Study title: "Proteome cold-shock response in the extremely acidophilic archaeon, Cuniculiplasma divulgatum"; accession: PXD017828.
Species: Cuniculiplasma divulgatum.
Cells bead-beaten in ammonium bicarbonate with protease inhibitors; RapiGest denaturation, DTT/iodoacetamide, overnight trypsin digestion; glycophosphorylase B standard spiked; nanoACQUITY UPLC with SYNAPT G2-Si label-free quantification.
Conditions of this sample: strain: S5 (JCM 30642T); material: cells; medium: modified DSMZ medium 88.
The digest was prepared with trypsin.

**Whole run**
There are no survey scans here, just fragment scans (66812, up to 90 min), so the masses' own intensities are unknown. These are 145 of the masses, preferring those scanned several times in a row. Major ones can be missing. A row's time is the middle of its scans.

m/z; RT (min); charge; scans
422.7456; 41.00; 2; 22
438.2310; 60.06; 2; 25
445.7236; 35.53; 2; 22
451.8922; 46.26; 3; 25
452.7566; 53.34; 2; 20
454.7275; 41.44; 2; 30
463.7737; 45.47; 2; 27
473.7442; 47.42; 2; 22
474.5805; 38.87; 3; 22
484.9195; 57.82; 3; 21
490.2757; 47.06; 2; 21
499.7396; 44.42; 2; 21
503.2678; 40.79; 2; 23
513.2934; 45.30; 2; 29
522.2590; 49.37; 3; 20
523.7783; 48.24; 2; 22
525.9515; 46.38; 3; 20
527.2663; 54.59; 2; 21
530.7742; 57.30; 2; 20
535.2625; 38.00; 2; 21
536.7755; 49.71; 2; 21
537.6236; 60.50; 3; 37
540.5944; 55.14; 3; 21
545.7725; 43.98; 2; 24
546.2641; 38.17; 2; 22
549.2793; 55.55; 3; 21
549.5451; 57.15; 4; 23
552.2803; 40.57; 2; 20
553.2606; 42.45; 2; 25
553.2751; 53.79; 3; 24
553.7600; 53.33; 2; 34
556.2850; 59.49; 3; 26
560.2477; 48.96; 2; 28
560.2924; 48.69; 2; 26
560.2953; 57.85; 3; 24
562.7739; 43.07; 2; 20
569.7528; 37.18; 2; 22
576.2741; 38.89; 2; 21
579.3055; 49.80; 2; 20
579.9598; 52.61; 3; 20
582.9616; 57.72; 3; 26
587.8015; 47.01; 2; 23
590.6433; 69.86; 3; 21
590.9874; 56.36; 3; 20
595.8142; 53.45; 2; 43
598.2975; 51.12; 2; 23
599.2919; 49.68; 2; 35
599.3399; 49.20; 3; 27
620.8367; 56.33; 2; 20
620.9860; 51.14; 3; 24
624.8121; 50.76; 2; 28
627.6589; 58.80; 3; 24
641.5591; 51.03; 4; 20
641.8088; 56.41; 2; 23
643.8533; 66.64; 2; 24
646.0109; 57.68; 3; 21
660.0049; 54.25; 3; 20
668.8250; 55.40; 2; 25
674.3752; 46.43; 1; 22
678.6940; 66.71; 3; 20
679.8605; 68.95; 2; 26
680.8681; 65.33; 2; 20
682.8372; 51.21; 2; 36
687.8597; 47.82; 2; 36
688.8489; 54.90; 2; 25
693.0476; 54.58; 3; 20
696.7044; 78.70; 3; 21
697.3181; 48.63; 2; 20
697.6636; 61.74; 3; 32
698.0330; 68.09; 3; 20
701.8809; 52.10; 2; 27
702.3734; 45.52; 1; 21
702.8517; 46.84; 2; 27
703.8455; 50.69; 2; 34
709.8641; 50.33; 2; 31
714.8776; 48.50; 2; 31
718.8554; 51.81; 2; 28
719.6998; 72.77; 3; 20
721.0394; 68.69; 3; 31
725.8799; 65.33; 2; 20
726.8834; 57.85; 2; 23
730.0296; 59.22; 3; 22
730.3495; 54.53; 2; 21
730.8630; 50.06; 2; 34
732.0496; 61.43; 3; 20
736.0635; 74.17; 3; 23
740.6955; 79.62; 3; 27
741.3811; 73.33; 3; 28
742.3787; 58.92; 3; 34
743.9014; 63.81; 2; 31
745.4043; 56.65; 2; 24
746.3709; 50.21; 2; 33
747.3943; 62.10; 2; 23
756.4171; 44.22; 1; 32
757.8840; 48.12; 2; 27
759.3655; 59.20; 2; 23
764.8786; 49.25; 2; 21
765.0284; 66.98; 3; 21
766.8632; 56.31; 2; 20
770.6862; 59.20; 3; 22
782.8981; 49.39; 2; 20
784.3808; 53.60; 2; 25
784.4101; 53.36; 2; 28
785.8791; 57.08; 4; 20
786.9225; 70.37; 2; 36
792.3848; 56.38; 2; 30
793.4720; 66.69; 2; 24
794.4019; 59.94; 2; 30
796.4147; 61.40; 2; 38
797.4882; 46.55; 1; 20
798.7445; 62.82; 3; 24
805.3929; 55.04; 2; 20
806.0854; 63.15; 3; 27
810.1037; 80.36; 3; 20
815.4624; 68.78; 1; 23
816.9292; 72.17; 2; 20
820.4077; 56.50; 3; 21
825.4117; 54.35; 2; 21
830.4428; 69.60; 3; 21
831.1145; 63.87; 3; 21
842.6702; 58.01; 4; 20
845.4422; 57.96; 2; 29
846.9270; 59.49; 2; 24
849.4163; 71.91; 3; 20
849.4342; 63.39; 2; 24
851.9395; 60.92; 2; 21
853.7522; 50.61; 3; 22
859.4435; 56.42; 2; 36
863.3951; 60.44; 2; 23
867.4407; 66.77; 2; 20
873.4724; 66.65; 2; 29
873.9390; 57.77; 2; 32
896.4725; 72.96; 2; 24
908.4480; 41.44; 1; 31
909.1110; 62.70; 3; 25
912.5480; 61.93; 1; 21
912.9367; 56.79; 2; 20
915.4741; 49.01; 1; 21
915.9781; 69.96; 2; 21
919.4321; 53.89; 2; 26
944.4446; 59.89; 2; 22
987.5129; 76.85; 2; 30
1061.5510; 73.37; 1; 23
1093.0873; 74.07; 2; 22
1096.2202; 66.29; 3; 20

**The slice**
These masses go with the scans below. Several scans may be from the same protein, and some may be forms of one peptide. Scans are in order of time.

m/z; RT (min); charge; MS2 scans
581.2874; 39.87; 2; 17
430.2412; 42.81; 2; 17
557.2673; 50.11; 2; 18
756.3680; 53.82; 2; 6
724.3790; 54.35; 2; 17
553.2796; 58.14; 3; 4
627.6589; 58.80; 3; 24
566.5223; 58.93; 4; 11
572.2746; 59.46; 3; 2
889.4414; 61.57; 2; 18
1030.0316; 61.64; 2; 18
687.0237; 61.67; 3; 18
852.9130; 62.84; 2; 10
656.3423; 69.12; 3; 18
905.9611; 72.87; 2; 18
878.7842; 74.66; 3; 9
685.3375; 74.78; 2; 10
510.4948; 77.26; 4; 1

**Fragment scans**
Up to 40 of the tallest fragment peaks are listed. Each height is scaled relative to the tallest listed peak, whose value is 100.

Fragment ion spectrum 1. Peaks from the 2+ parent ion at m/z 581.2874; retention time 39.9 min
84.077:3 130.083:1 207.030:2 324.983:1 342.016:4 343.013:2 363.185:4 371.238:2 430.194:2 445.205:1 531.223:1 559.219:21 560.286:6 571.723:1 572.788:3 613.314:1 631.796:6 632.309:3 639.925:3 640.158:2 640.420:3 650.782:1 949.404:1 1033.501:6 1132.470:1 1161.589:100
Annotation: -
Proposed peptide: unidentified

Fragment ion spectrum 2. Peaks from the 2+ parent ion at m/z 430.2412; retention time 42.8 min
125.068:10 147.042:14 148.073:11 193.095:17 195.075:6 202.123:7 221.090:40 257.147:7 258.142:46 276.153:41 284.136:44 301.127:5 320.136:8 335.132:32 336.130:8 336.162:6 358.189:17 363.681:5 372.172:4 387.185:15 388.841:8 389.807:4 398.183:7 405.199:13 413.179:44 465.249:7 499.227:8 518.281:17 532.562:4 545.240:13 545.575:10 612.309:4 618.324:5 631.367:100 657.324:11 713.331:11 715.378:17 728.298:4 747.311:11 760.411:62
Annotation: {"276.153": "y2 +EK", "405.199": "y3 +E", "518.281": "y4 +L", "631.367": "y5 +L", "760.411": "y6 +E", "258.142": "y2-H2O", "387.185": "y3-H2O"}
Proposed peptide: VELLEEK - very strong
Source protein: 2-aminoadipate transaminase (CSP5_0530, A0A1N5TC93)

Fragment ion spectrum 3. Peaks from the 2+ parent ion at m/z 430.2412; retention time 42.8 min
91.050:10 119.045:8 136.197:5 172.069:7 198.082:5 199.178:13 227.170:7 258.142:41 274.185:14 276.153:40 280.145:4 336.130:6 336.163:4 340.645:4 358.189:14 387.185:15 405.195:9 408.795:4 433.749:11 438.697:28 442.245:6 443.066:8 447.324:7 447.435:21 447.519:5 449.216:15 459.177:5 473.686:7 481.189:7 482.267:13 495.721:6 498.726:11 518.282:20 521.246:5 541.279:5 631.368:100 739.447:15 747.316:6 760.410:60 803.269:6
Same precursor as scan 2 and at about the same time. Shared peaks include scan 2's y2, y3, y4, y5 and y6.
Annotation: {"276.153": "y2 +EK", "405.195": "y3 +E", "518.282": "y4 +L", "631.368": "y5 +L", "760.410": "y6 +E", "258.142": "y2-H2O", "387.185": "y3-H2O"}
Proposed peptide: VELLEEK - very strong
Source protein: 2-aminoadipate transaminase (CSP5_0530, A0A1N5TC93)

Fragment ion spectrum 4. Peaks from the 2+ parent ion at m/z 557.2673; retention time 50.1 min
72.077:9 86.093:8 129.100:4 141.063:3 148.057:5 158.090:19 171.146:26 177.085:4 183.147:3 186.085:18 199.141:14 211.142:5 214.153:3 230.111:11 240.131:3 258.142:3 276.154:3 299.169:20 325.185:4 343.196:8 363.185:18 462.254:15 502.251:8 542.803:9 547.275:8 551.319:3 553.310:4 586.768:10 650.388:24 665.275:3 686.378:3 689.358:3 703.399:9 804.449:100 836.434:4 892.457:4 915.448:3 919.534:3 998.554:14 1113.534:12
Annotation: {"689.358": "y6", "836.434": "y7 +F", "158.090": "y1-NH3", "1113.534": "prec"}
Proposed peptide: YNFSDVVNR - strong
Source protein: 2-aminoadipate transaminase (CSP5_0530, A0A1N5TC93)

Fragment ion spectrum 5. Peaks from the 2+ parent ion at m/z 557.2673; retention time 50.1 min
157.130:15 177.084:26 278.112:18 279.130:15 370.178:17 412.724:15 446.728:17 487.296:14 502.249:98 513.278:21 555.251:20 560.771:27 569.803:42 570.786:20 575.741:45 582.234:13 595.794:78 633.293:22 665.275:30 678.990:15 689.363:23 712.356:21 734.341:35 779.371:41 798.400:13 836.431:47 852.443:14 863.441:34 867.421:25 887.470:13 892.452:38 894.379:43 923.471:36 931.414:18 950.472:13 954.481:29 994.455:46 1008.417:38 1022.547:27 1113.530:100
Annotation: {"487.296": "y4", "689.363": "y6 +SD", "836.431": "y7 +F", "950.472": "y8 +N", "278.112": "b2 +YN", "1113.530": "prec"}
Proposed peptide: YNFSDVVNR - strong
Source protein: 2-aminoadipate transaminase (CSP5_0530, A0A1N5TC93)

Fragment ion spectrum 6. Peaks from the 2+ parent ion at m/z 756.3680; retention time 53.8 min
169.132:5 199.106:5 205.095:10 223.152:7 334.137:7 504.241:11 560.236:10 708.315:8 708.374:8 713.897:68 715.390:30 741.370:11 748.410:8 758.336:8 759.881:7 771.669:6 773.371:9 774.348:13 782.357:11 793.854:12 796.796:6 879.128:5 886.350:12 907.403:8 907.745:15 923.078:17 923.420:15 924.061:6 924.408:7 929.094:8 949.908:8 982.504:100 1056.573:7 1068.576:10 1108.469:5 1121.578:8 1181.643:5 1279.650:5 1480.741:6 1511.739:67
Annotation: {"1121.578": "y9", "1279.650": "y11 +SA", "715.390": "y6-NH3", "504.241": "y8-NH3^2+", "1511.739": "prec"}
Proposed peptide: TMSAPYETIEIEK - weak
Source protein: CRISPR-associated helicase Cas3 (CSP5_1642, A0A1N5W363), if the peptide is right

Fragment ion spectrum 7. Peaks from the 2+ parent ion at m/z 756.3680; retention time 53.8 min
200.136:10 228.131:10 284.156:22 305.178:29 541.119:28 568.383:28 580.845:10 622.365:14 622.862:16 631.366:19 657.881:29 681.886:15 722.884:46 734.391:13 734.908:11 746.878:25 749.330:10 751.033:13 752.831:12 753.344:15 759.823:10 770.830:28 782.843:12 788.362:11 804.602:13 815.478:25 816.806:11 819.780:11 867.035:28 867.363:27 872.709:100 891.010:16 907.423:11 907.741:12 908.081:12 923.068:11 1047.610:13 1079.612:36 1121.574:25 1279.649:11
Annotation: {"631.366": "y5", "1121.574": "y9", "1279.649": "y11 +SA"}
Proposed peptide: TMSAPYETIEIEK - strong
Source protein: CRISPR-associated helicase Cas3 (CSP5_1642, A0A1N5W363)

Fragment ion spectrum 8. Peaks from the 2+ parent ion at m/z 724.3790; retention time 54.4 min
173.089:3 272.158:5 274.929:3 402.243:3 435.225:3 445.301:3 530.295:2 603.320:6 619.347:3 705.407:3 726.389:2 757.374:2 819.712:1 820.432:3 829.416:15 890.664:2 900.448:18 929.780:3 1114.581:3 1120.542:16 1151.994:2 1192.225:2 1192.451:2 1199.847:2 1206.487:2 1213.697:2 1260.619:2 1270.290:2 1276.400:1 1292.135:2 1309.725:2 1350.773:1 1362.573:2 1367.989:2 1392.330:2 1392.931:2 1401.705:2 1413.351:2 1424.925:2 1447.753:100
Annotation: {"603.320": "y5", "829.416": "y7 +PE", "900.448": "y8 +A", "1114.581": "y10 +TI", "435.225": "b4", "619.347": "b6 +IA", "1260.619": "y11-NH3", "530.295": "b5-H2O", "1447.753": "prec"}
Proposed peptide: LGYTIAPEPVMEK - strong
Source protein: 2-aminoadipate transaminase (CSP5_0530, A0A1N5TC93)

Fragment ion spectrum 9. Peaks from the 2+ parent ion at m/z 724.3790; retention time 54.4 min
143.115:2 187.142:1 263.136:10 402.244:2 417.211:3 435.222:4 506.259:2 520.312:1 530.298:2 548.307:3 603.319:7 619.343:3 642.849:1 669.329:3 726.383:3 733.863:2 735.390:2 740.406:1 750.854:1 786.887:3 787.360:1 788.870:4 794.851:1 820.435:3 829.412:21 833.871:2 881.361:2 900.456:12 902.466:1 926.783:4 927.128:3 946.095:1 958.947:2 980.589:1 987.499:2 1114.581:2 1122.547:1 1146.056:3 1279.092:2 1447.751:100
Same precursor as scan 8 and at about the same time. The peaks in common include that scan's b4, b6, y5, y7, y8 and y10.
Annotation: {"506.259": "y4", "603.319": "y5 +P", "829.412": "y7 +PE", "900.456": "y8 +A", "1114.581": "y10 +TI", "435.222": "b4", "548.307": "b5 +I", "619.343": "b6 +A", "417.211": "b4-H2O", "530.298": "b5-H2O", "143.115": "a2", "520.312": "a5", "1447.751": "prec"}
Proposed peptide: LGYTIAPEPVMEK - very strong
Source protein: 2-aminoadipate transaminase (CSP5_0530, A0A1N5TC93)

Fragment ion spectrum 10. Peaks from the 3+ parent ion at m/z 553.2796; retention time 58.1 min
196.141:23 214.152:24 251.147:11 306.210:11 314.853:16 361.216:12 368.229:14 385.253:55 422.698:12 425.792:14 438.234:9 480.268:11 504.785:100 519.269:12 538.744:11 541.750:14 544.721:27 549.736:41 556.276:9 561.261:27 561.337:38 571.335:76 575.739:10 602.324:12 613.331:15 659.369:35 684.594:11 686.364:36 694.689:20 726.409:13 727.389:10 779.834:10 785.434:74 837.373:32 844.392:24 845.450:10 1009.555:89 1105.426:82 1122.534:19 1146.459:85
Annotation: -
Proposed peptide: unassigned

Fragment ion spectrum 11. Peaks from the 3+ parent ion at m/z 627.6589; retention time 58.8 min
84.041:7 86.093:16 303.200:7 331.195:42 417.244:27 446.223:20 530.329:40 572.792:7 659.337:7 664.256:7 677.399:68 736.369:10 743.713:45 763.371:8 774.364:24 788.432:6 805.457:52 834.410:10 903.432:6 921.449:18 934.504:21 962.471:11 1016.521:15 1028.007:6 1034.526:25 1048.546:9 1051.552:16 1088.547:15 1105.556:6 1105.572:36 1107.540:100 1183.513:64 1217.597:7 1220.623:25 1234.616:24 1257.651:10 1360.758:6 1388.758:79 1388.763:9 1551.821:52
Annotation: -
Proposed peptide: none found

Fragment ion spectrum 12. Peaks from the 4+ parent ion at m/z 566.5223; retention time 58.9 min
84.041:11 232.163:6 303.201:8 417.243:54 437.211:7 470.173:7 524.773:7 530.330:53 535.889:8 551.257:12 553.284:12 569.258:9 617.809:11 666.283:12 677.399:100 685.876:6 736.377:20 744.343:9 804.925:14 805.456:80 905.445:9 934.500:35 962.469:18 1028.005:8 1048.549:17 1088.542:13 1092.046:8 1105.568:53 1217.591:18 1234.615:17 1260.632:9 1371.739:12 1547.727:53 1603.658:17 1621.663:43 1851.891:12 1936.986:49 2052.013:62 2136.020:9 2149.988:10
Annotation: -
Proposed peptide: not identified

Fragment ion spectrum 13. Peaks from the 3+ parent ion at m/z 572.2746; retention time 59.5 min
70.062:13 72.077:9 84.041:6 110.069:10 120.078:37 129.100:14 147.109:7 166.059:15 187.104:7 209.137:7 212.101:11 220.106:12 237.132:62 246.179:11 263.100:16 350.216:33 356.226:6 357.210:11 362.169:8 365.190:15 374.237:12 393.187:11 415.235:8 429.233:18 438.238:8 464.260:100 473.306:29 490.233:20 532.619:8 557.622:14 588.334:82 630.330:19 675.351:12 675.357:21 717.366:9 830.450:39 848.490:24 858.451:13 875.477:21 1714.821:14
Annotation: -
Proposed peptide: no peptide assigned

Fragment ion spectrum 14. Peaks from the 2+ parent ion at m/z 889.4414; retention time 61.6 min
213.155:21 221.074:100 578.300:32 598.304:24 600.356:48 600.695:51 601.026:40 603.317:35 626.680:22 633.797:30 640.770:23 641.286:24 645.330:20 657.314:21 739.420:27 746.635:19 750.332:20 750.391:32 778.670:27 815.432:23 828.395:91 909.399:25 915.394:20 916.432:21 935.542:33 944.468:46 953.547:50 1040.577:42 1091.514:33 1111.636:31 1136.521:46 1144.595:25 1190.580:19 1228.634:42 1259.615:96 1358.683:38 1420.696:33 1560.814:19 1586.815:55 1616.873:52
Annotation: {"1091.514": "y9", "1190.580": "y10 +V", "750.391": "y13^2+ +VPL", "944.468": "y8-H2O"}
Proposed peptide: YDVPLVEDNPYGQLR - weak
Source protein: 2-aminoadipate transaminase (CSP5_0530, A0A1N5TC93), if the peptide is right

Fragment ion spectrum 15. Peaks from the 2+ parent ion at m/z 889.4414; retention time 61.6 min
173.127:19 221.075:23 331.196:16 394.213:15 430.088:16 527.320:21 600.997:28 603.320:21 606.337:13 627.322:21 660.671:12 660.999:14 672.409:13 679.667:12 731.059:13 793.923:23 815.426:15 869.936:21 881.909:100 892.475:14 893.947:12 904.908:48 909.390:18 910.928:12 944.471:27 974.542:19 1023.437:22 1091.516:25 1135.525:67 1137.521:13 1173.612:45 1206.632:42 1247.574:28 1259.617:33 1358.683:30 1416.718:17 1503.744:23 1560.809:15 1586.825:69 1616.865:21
Annotation: {"1091.516": "y9", "944.471": "y8-H2O"}
Proposed peptide: YDVPLVEDNPYGQLR - weak
Source protein: 2-aminoadipate transaminase (CSP5_0530, A0A1N5TC93), if the peptide is right

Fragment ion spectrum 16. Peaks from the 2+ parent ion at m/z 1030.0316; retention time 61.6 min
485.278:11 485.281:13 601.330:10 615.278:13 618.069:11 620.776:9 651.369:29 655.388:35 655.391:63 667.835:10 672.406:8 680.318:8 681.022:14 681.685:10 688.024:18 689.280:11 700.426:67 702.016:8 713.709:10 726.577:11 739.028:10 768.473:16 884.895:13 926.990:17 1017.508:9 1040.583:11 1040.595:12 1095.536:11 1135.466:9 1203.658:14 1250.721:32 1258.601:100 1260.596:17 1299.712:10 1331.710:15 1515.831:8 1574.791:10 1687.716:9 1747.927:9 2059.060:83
Annotation: {"485.281": "y4", "655.388": "y6 +GI", "768.473": "y7 +L", "1040.583": "y10 +GNT", "1203.658": "y11 +Y", "1331.710": "y12 +Q", "1515.831": "y14 +AL", "615.278": "b6", "1574.791": "b15", "2059.060": "prec"}
Proposed peptide: NNSDLALQYGNTLGINPVR - strong
Source protein: 2-aminoadipate transaminase (CSP5_0530, A0A1N5TC93)

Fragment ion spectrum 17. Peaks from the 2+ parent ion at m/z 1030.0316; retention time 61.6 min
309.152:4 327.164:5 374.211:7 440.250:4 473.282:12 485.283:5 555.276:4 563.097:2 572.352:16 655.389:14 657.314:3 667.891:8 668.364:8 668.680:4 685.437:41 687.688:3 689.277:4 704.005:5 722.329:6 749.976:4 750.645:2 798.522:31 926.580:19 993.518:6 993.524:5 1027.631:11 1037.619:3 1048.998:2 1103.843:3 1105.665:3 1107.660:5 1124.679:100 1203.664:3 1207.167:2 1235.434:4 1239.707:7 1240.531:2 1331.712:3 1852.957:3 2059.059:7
Same precursor as scan 16 and at about the same time. The peaks in common include that scan's y4, y6, y11 and y12.
Annotation: {"485.283": "y4", "655.389": "y6 +GI", "1203.664": "y11", "1331.712": "y12 +Q", "2059.059": "prec"}
Proposed peptide: NNSDLALQYGNTLGINPVR - weak
Source protein: 2-aminoadipate transaminase (CSP5_0530, A0A1N5TC93), if the peptide is right

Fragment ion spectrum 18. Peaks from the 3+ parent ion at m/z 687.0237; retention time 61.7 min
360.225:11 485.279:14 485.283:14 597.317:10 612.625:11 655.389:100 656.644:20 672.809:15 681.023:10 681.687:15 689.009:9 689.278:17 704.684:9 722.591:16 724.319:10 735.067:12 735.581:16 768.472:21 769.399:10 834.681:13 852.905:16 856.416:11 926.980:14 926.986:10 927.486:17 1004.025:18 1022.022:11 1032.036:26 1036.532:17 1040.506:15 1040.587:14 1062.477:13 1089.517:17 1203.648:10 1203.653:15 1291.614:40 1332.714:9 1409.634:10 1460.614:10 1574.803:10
The same neutral mass as scan 16, in a different charge state and at about the same time. Recurring here: scan 16's y4, y6, y7, y10 and y11.
Annotation: {"485.283": "y4", "655.389": "y6 +GI", "768.472": "y7 +L", "1040.587": "y10 +GNT", "1203.648": "y11 +Y", "856.416": "b8", "681.023": "prec-H2O^3+"}
Proposed peptide: NNSDLALQYGNTLGINPVR - strong
Source protein: 2-aminoadipate transaminase (CSP5_0530, A0A1N5TC93)

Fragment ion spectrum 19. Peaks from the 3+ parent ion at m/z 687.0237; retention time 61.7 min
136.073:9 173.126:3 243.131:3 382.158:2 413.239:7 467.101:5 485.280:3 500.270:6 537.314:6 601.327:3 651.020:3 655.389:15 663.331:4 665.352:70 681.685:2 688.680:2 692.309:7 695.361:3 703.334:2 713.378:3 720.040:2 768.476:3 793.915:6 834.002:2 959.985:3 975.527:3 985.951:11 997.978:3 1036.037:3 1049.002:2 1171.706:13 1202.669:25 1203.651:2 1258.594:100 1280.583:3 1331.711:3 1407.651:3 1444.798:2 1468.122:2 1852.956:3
Same precursor as scan 18 and at about the same time. Shared peaks include that scan's y4, y6, y7 and y11.
Annotation: {"485.280": "y4", "655.389": "y6 +GI", "768.476": "y7 +L", "1203.651": "y11", "1331.711": "y12 +Q", "1444.798": "y13 +L"}
Proposed peptide: NNSDLALQYGNTLGINPVR - strong
Source protein: 2-aminoadipate transaminase (CSP5_0530, A0A1N5TC93)

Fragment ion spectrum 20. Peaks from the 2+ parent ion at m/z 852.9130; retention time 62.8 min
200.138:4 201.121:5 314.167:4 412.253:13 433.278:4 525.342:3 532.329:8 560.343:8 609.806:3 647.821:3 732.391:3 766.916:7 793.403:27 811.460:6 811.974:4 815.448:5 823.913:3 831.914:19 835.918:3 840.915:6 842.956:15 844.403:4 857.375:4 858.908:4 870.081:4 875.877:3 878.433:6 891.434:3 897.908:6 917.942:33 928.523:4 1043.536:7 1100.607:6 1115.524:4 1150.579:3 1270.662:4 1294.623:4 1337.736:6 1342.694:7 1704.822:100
Annotation: {"928.523": "y8", "844.403": "prec-NH3^2+", "1704.822": "prec"}
Proposed peptide: SMTGGEDVIYLGTFSK - weak
Source protein: 2-aminoadipate transaminase (CSP5_0530, A0A1N5TC93), if the peptide is right

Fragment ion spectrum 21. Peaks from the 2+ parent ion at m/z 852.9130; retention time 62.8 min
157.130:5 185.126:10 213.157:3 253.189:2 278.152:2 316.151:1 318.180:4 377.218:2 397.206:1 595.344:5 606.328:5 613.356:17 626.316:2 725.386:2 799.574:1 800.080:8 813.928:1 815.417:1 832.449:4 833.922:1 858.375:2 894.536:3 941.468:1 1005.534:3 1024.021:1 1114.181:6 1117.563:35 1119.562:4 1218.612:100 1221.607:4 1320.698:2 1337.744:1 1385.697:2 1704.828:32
Annotation: {"815.417": "y7", "1385.697": "y13"}
Proposed peptide: SMTGGEDVIYLGTFSK - weak
Source protein: 2-aminoadipate transaminase (CSP5_0530, A0A1N5TC93), if the peptide is right

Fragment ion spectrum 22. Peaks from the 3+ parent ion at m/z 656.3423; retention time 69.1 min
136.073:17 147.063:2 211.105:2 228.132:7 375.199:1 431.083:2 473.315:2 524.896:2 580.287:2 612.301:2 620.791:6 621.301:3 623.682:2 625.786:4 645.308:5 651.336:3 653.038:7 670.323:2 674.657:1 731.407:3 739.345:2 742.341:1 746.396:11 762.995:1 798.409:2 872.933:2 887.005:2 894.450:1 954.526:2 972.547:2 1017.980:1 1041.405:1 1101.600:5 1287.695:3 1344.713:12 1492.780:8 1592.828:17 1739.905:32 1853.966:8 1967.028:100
Annotation: {"473.315": "y4", "731.407": "y6 +EE", "972.547": "y8 +QL", "1101.600": "y9 +E", "1287.695": "y11 +SV", "1344.713": "y12 +G", "746.396": "y13^2+ +F", "1592.828": "y14 +T", "1739.905": "y15 +F", "1853.966": "y16 +N", "228.132": "b2 +LN", "375.199": "b3 +F", "954.526": "y8-H2O", "211.105": "b2-NH3", "1967.028": "prec"}
Proposed peptide: LNFTFGSVEQLEEGIKR - very strong
Source protein: 2-aminoadipate transaminase (CSP5_0530, A0A1N5TC93)

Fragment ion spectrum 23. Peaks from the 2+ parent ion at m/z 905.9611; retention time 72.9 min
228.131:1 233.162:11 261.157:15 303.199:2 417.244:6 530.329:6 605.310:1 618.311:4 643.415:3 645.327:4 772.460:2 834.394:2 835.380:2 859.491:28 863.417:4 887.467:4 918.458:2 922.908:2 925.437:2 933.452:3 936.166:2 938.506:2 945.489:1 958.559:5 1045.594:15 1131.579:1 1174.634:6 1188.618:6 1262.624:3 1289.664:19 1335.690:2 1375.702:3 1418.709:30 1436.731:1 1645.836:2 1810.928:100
Relative to scan 22, this peptide measures about 156.10 Da lighter. Recurring here: scan 22's b2. Moved by the same mass: scan 22's y9 to 945.489 (y8 here), y11 to 1131.579 (y10 here), y12 to 1188.618 (y11 here), y14 to 1436.731 (y13 here).
Annotation: {"945.489": "y8", "1131.579": "y10 +SV", "1188.618": "y11 +G", "1335.690": "y12 +F", "1436.731": "y13 +T", "228.131": "b2 +LN", "1418.709": "y13-H2O", "605.310": "b5-H2O", "1810.928": "prec"}
Proposed peptide: LNFTFGSVEQLEEGIK - strong
Source protein: 2-aminoadipate transaminase (CSP5_0530, A0A1N5TC93)

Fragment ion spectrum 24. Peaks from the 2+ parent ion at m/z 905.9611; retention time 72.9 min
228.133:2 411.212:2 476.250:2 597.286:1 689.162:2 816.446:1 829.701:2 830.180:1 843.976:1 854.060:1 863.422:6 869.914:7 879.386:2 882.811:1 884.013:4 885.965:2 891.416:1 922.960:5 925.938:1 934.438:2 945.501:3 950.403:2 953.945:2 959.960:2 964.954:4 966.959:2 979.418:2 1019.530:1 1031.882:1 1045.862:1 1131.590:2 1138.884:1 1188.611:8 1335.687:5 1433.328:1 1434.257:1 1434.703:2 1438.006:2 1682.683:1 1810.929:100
The same precursor as scan 23 and at about the same time. Recurring here: that scan's b2, y10, y11 and y12.
Annotation: {"816.446": "y7", "1131.590": "y10 +SVE", "1188.611": "y11 +G", "1335.687": "y12 +F", "228.133": "b2 +LN", "476.250": "b4 +FT", "1810.929": "prec"}
Proposed peptide: LNFTFGSVEQLEEGIK - strong
Source protein: 2-aminoadipate transaminase (CSP5_0530, A0A1N5TC93)

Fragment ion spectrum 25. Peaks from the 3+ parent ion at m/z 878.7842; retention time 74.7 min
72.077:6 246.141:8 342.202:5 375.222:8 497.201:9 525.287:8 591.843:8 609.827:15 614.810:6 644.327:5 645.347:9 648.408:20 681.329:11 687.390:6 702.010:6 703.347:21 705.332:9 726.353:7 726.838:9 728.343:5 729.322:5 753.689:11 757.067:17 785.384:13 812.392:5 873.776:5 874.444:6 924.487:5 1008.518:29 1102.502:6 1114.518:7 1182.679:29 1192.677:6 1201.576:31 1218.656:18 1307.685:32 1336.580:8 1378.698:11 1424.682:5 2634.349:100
Annotation: {"1182.679": "y10", "591.843": "y10^2+", "726.838": "b12^2+", "1336.580": "b11-NH3", "2634.349": "prec"}
Proposed peptide: ENLPERDELC(+57.02)PVPLNELNELLK - weak
Source protein: CRISPR-associated helicase Cas3 (CSP5_1642, A0A1N5W363), if the peptide is right

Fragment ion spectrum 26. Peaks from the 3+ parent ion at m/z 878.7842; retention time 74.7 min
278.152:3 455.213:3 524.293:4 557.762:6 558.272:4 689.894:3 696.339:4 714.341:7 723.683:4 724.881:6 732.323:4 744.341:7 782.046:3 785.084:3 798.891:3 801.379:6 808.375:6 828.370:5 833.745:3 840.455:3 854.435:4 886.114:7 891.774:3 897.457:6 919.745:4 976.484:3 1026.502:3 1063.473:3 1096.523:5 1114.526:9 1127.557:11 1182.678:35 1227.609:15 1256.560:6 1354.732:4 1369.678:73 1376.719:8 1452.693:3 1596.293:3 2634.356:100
Annotation: {"1182.678": "y10", "689.894": "y12^2+ +PV", "1096.523": "b9", "1256.560": "b10 +C(+57.02)", "1452.693": "b12 +PV", "2634.356": "prec"}
Proposed peptide: ENLPERDELC(+57.02)PVPLNELNELLK - weak
Source protein: CRISPR-associated helicase Cas3 (CSP5_1642, A0A1N5W363), if the peptide is right

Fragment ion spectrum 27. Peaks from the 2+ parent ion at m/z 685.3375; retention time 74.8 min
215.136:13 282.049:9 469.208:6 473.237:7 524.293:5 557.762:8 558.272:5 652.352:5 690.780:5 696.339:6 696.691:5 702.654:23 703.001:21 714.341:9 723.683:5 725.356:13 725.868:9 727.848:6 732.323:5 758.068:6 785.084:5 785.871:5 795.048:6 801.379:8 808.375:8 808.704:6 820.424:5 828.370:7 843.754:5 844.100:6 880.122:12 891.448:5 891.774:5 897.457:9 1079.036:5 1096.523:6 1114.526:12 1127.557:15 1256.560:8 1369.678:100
Annotation: {"524.293": "y4", "897.457": "y7 +IME", "1127.557": "y9 +TE", "828.370": "b7-H2O", "215.136": "a2", "1369.678": "prec"}
Proposed peptide: ELTEIMEFVMK - strong
Source protein: 2-aminoadipate transaminase (CSP5_0530, A0A1N5TC93)

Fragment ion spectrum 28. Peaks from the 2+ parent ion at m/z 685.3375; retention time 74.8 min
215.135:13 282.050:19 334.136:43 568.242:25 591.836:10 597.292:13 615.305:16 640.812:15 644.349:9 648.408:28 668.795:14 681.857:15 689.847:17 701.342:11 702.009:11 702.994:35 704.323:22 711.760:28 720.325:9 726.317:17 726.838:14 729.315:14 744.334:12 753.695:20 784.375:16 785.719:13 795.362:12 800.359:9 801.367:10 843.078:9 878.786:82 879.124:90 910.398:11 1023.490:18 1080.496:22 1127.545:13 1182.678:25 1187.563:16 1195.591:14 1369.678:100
Annotation: {"784.375": "y6", "1127.545": "y9 +TEI", "215.135": "a2", "1369.678": "prec"}
Proposed peptide: ELTEIMEFVMK - weak
Source protein: 2-aminoadipate transaminase (CSP5_0530, A0A1N5TC93), if the peptide is right

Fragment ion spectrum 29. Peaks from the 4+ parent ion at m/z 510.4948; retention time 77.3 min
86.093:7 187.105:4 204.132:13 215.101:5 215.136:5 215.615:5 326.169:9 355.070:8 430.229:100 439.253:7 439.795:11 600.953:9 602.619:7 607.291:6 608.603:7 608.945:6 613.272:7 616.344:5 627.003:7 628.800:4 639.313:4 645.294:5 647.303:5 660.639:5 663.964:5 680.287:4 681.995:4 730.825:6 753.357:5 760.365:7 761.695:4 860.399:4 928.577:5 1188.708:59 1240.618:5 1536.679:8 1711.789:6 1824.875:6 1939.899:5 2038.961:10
Annotation: -
Proposed peptide: unidentified

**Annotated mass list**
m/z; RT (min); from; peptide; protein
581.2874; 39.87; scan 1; not assigned; -
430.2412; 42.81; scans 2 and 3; VELLEEK; 2-aminoadipate transaminase (A0A1N5TC93)
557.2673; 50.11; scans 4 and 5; YNFSDVVNR; 2-aminoadipate transaminase (A0A1N5TC93)
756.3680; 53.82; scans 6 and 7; TMSAPYETIEIEK; CRISPR-associated helicase Cas3 (A0A1N5W363)
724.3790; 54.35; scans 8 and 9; LGYTIAPEPVMEK; 2-aminoadipate transaminase (A0A1N5TC93)
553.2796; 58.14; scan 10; not assigned; -
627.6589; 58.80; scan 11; not assigned; -
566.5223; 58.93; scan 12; not assigned; -
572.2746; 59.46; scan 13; not assigned; -
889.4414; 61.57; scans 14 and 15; YDVPLVEDNPYGQLR (uncertain); 2-aminoadipate transaminase (A0A1N5TC93), if the peptide is right
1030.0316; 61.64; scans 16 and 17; NNSDLALQYGNTLGINPVR; 2-aminoadipate transaminase (A0A1N5TC93)
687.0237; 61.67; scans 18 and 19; NNSDLALQYGNTLGINPVR; 2-aminoadipate transaminase (A0A1N5TC93)
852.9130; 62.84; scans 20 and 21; SMTGGEDVIYLGTFSK (uncertain); 2-aminoadipate transaminase (A0A1N5TC93), if the peptide is right
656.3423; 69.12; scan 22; LNFTFGSVEQLEEGIKR; 2-aminoadipate transaminase (A0A1N5TC93)
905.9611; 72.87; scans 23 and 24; LNFTFGSVEQLEEGIK; 2-aminoadipate transaminase (A0A1N5TC93)
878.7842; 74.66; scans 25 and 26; ENLPERDELC(+57.02)PVPLNELNELLK (uncertain); CRISPR-associated helicase Cas3 (A0A1N5W363), if the peptide is right
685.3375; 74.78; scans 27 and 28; ELTEIMEFVMK; 2-aminoadipate transaminase (A0A1N5TC93)
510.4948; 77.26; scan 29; not assigned; -

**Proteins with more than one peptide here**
- Scans 2, 3, 4, 5, 8, 9, 16, 18, 19, 22, 23, 24 and 27: 7 peptides of 2-aminoadipate transaminase (CSP5_0530, A0A1N5TC93). These scans cover residues 3-11, 46-75, 152-158, 249-261 and 373-389 of its 398 residues. Scans 14, 15, 17, 20, 21 and 28 may belong here too.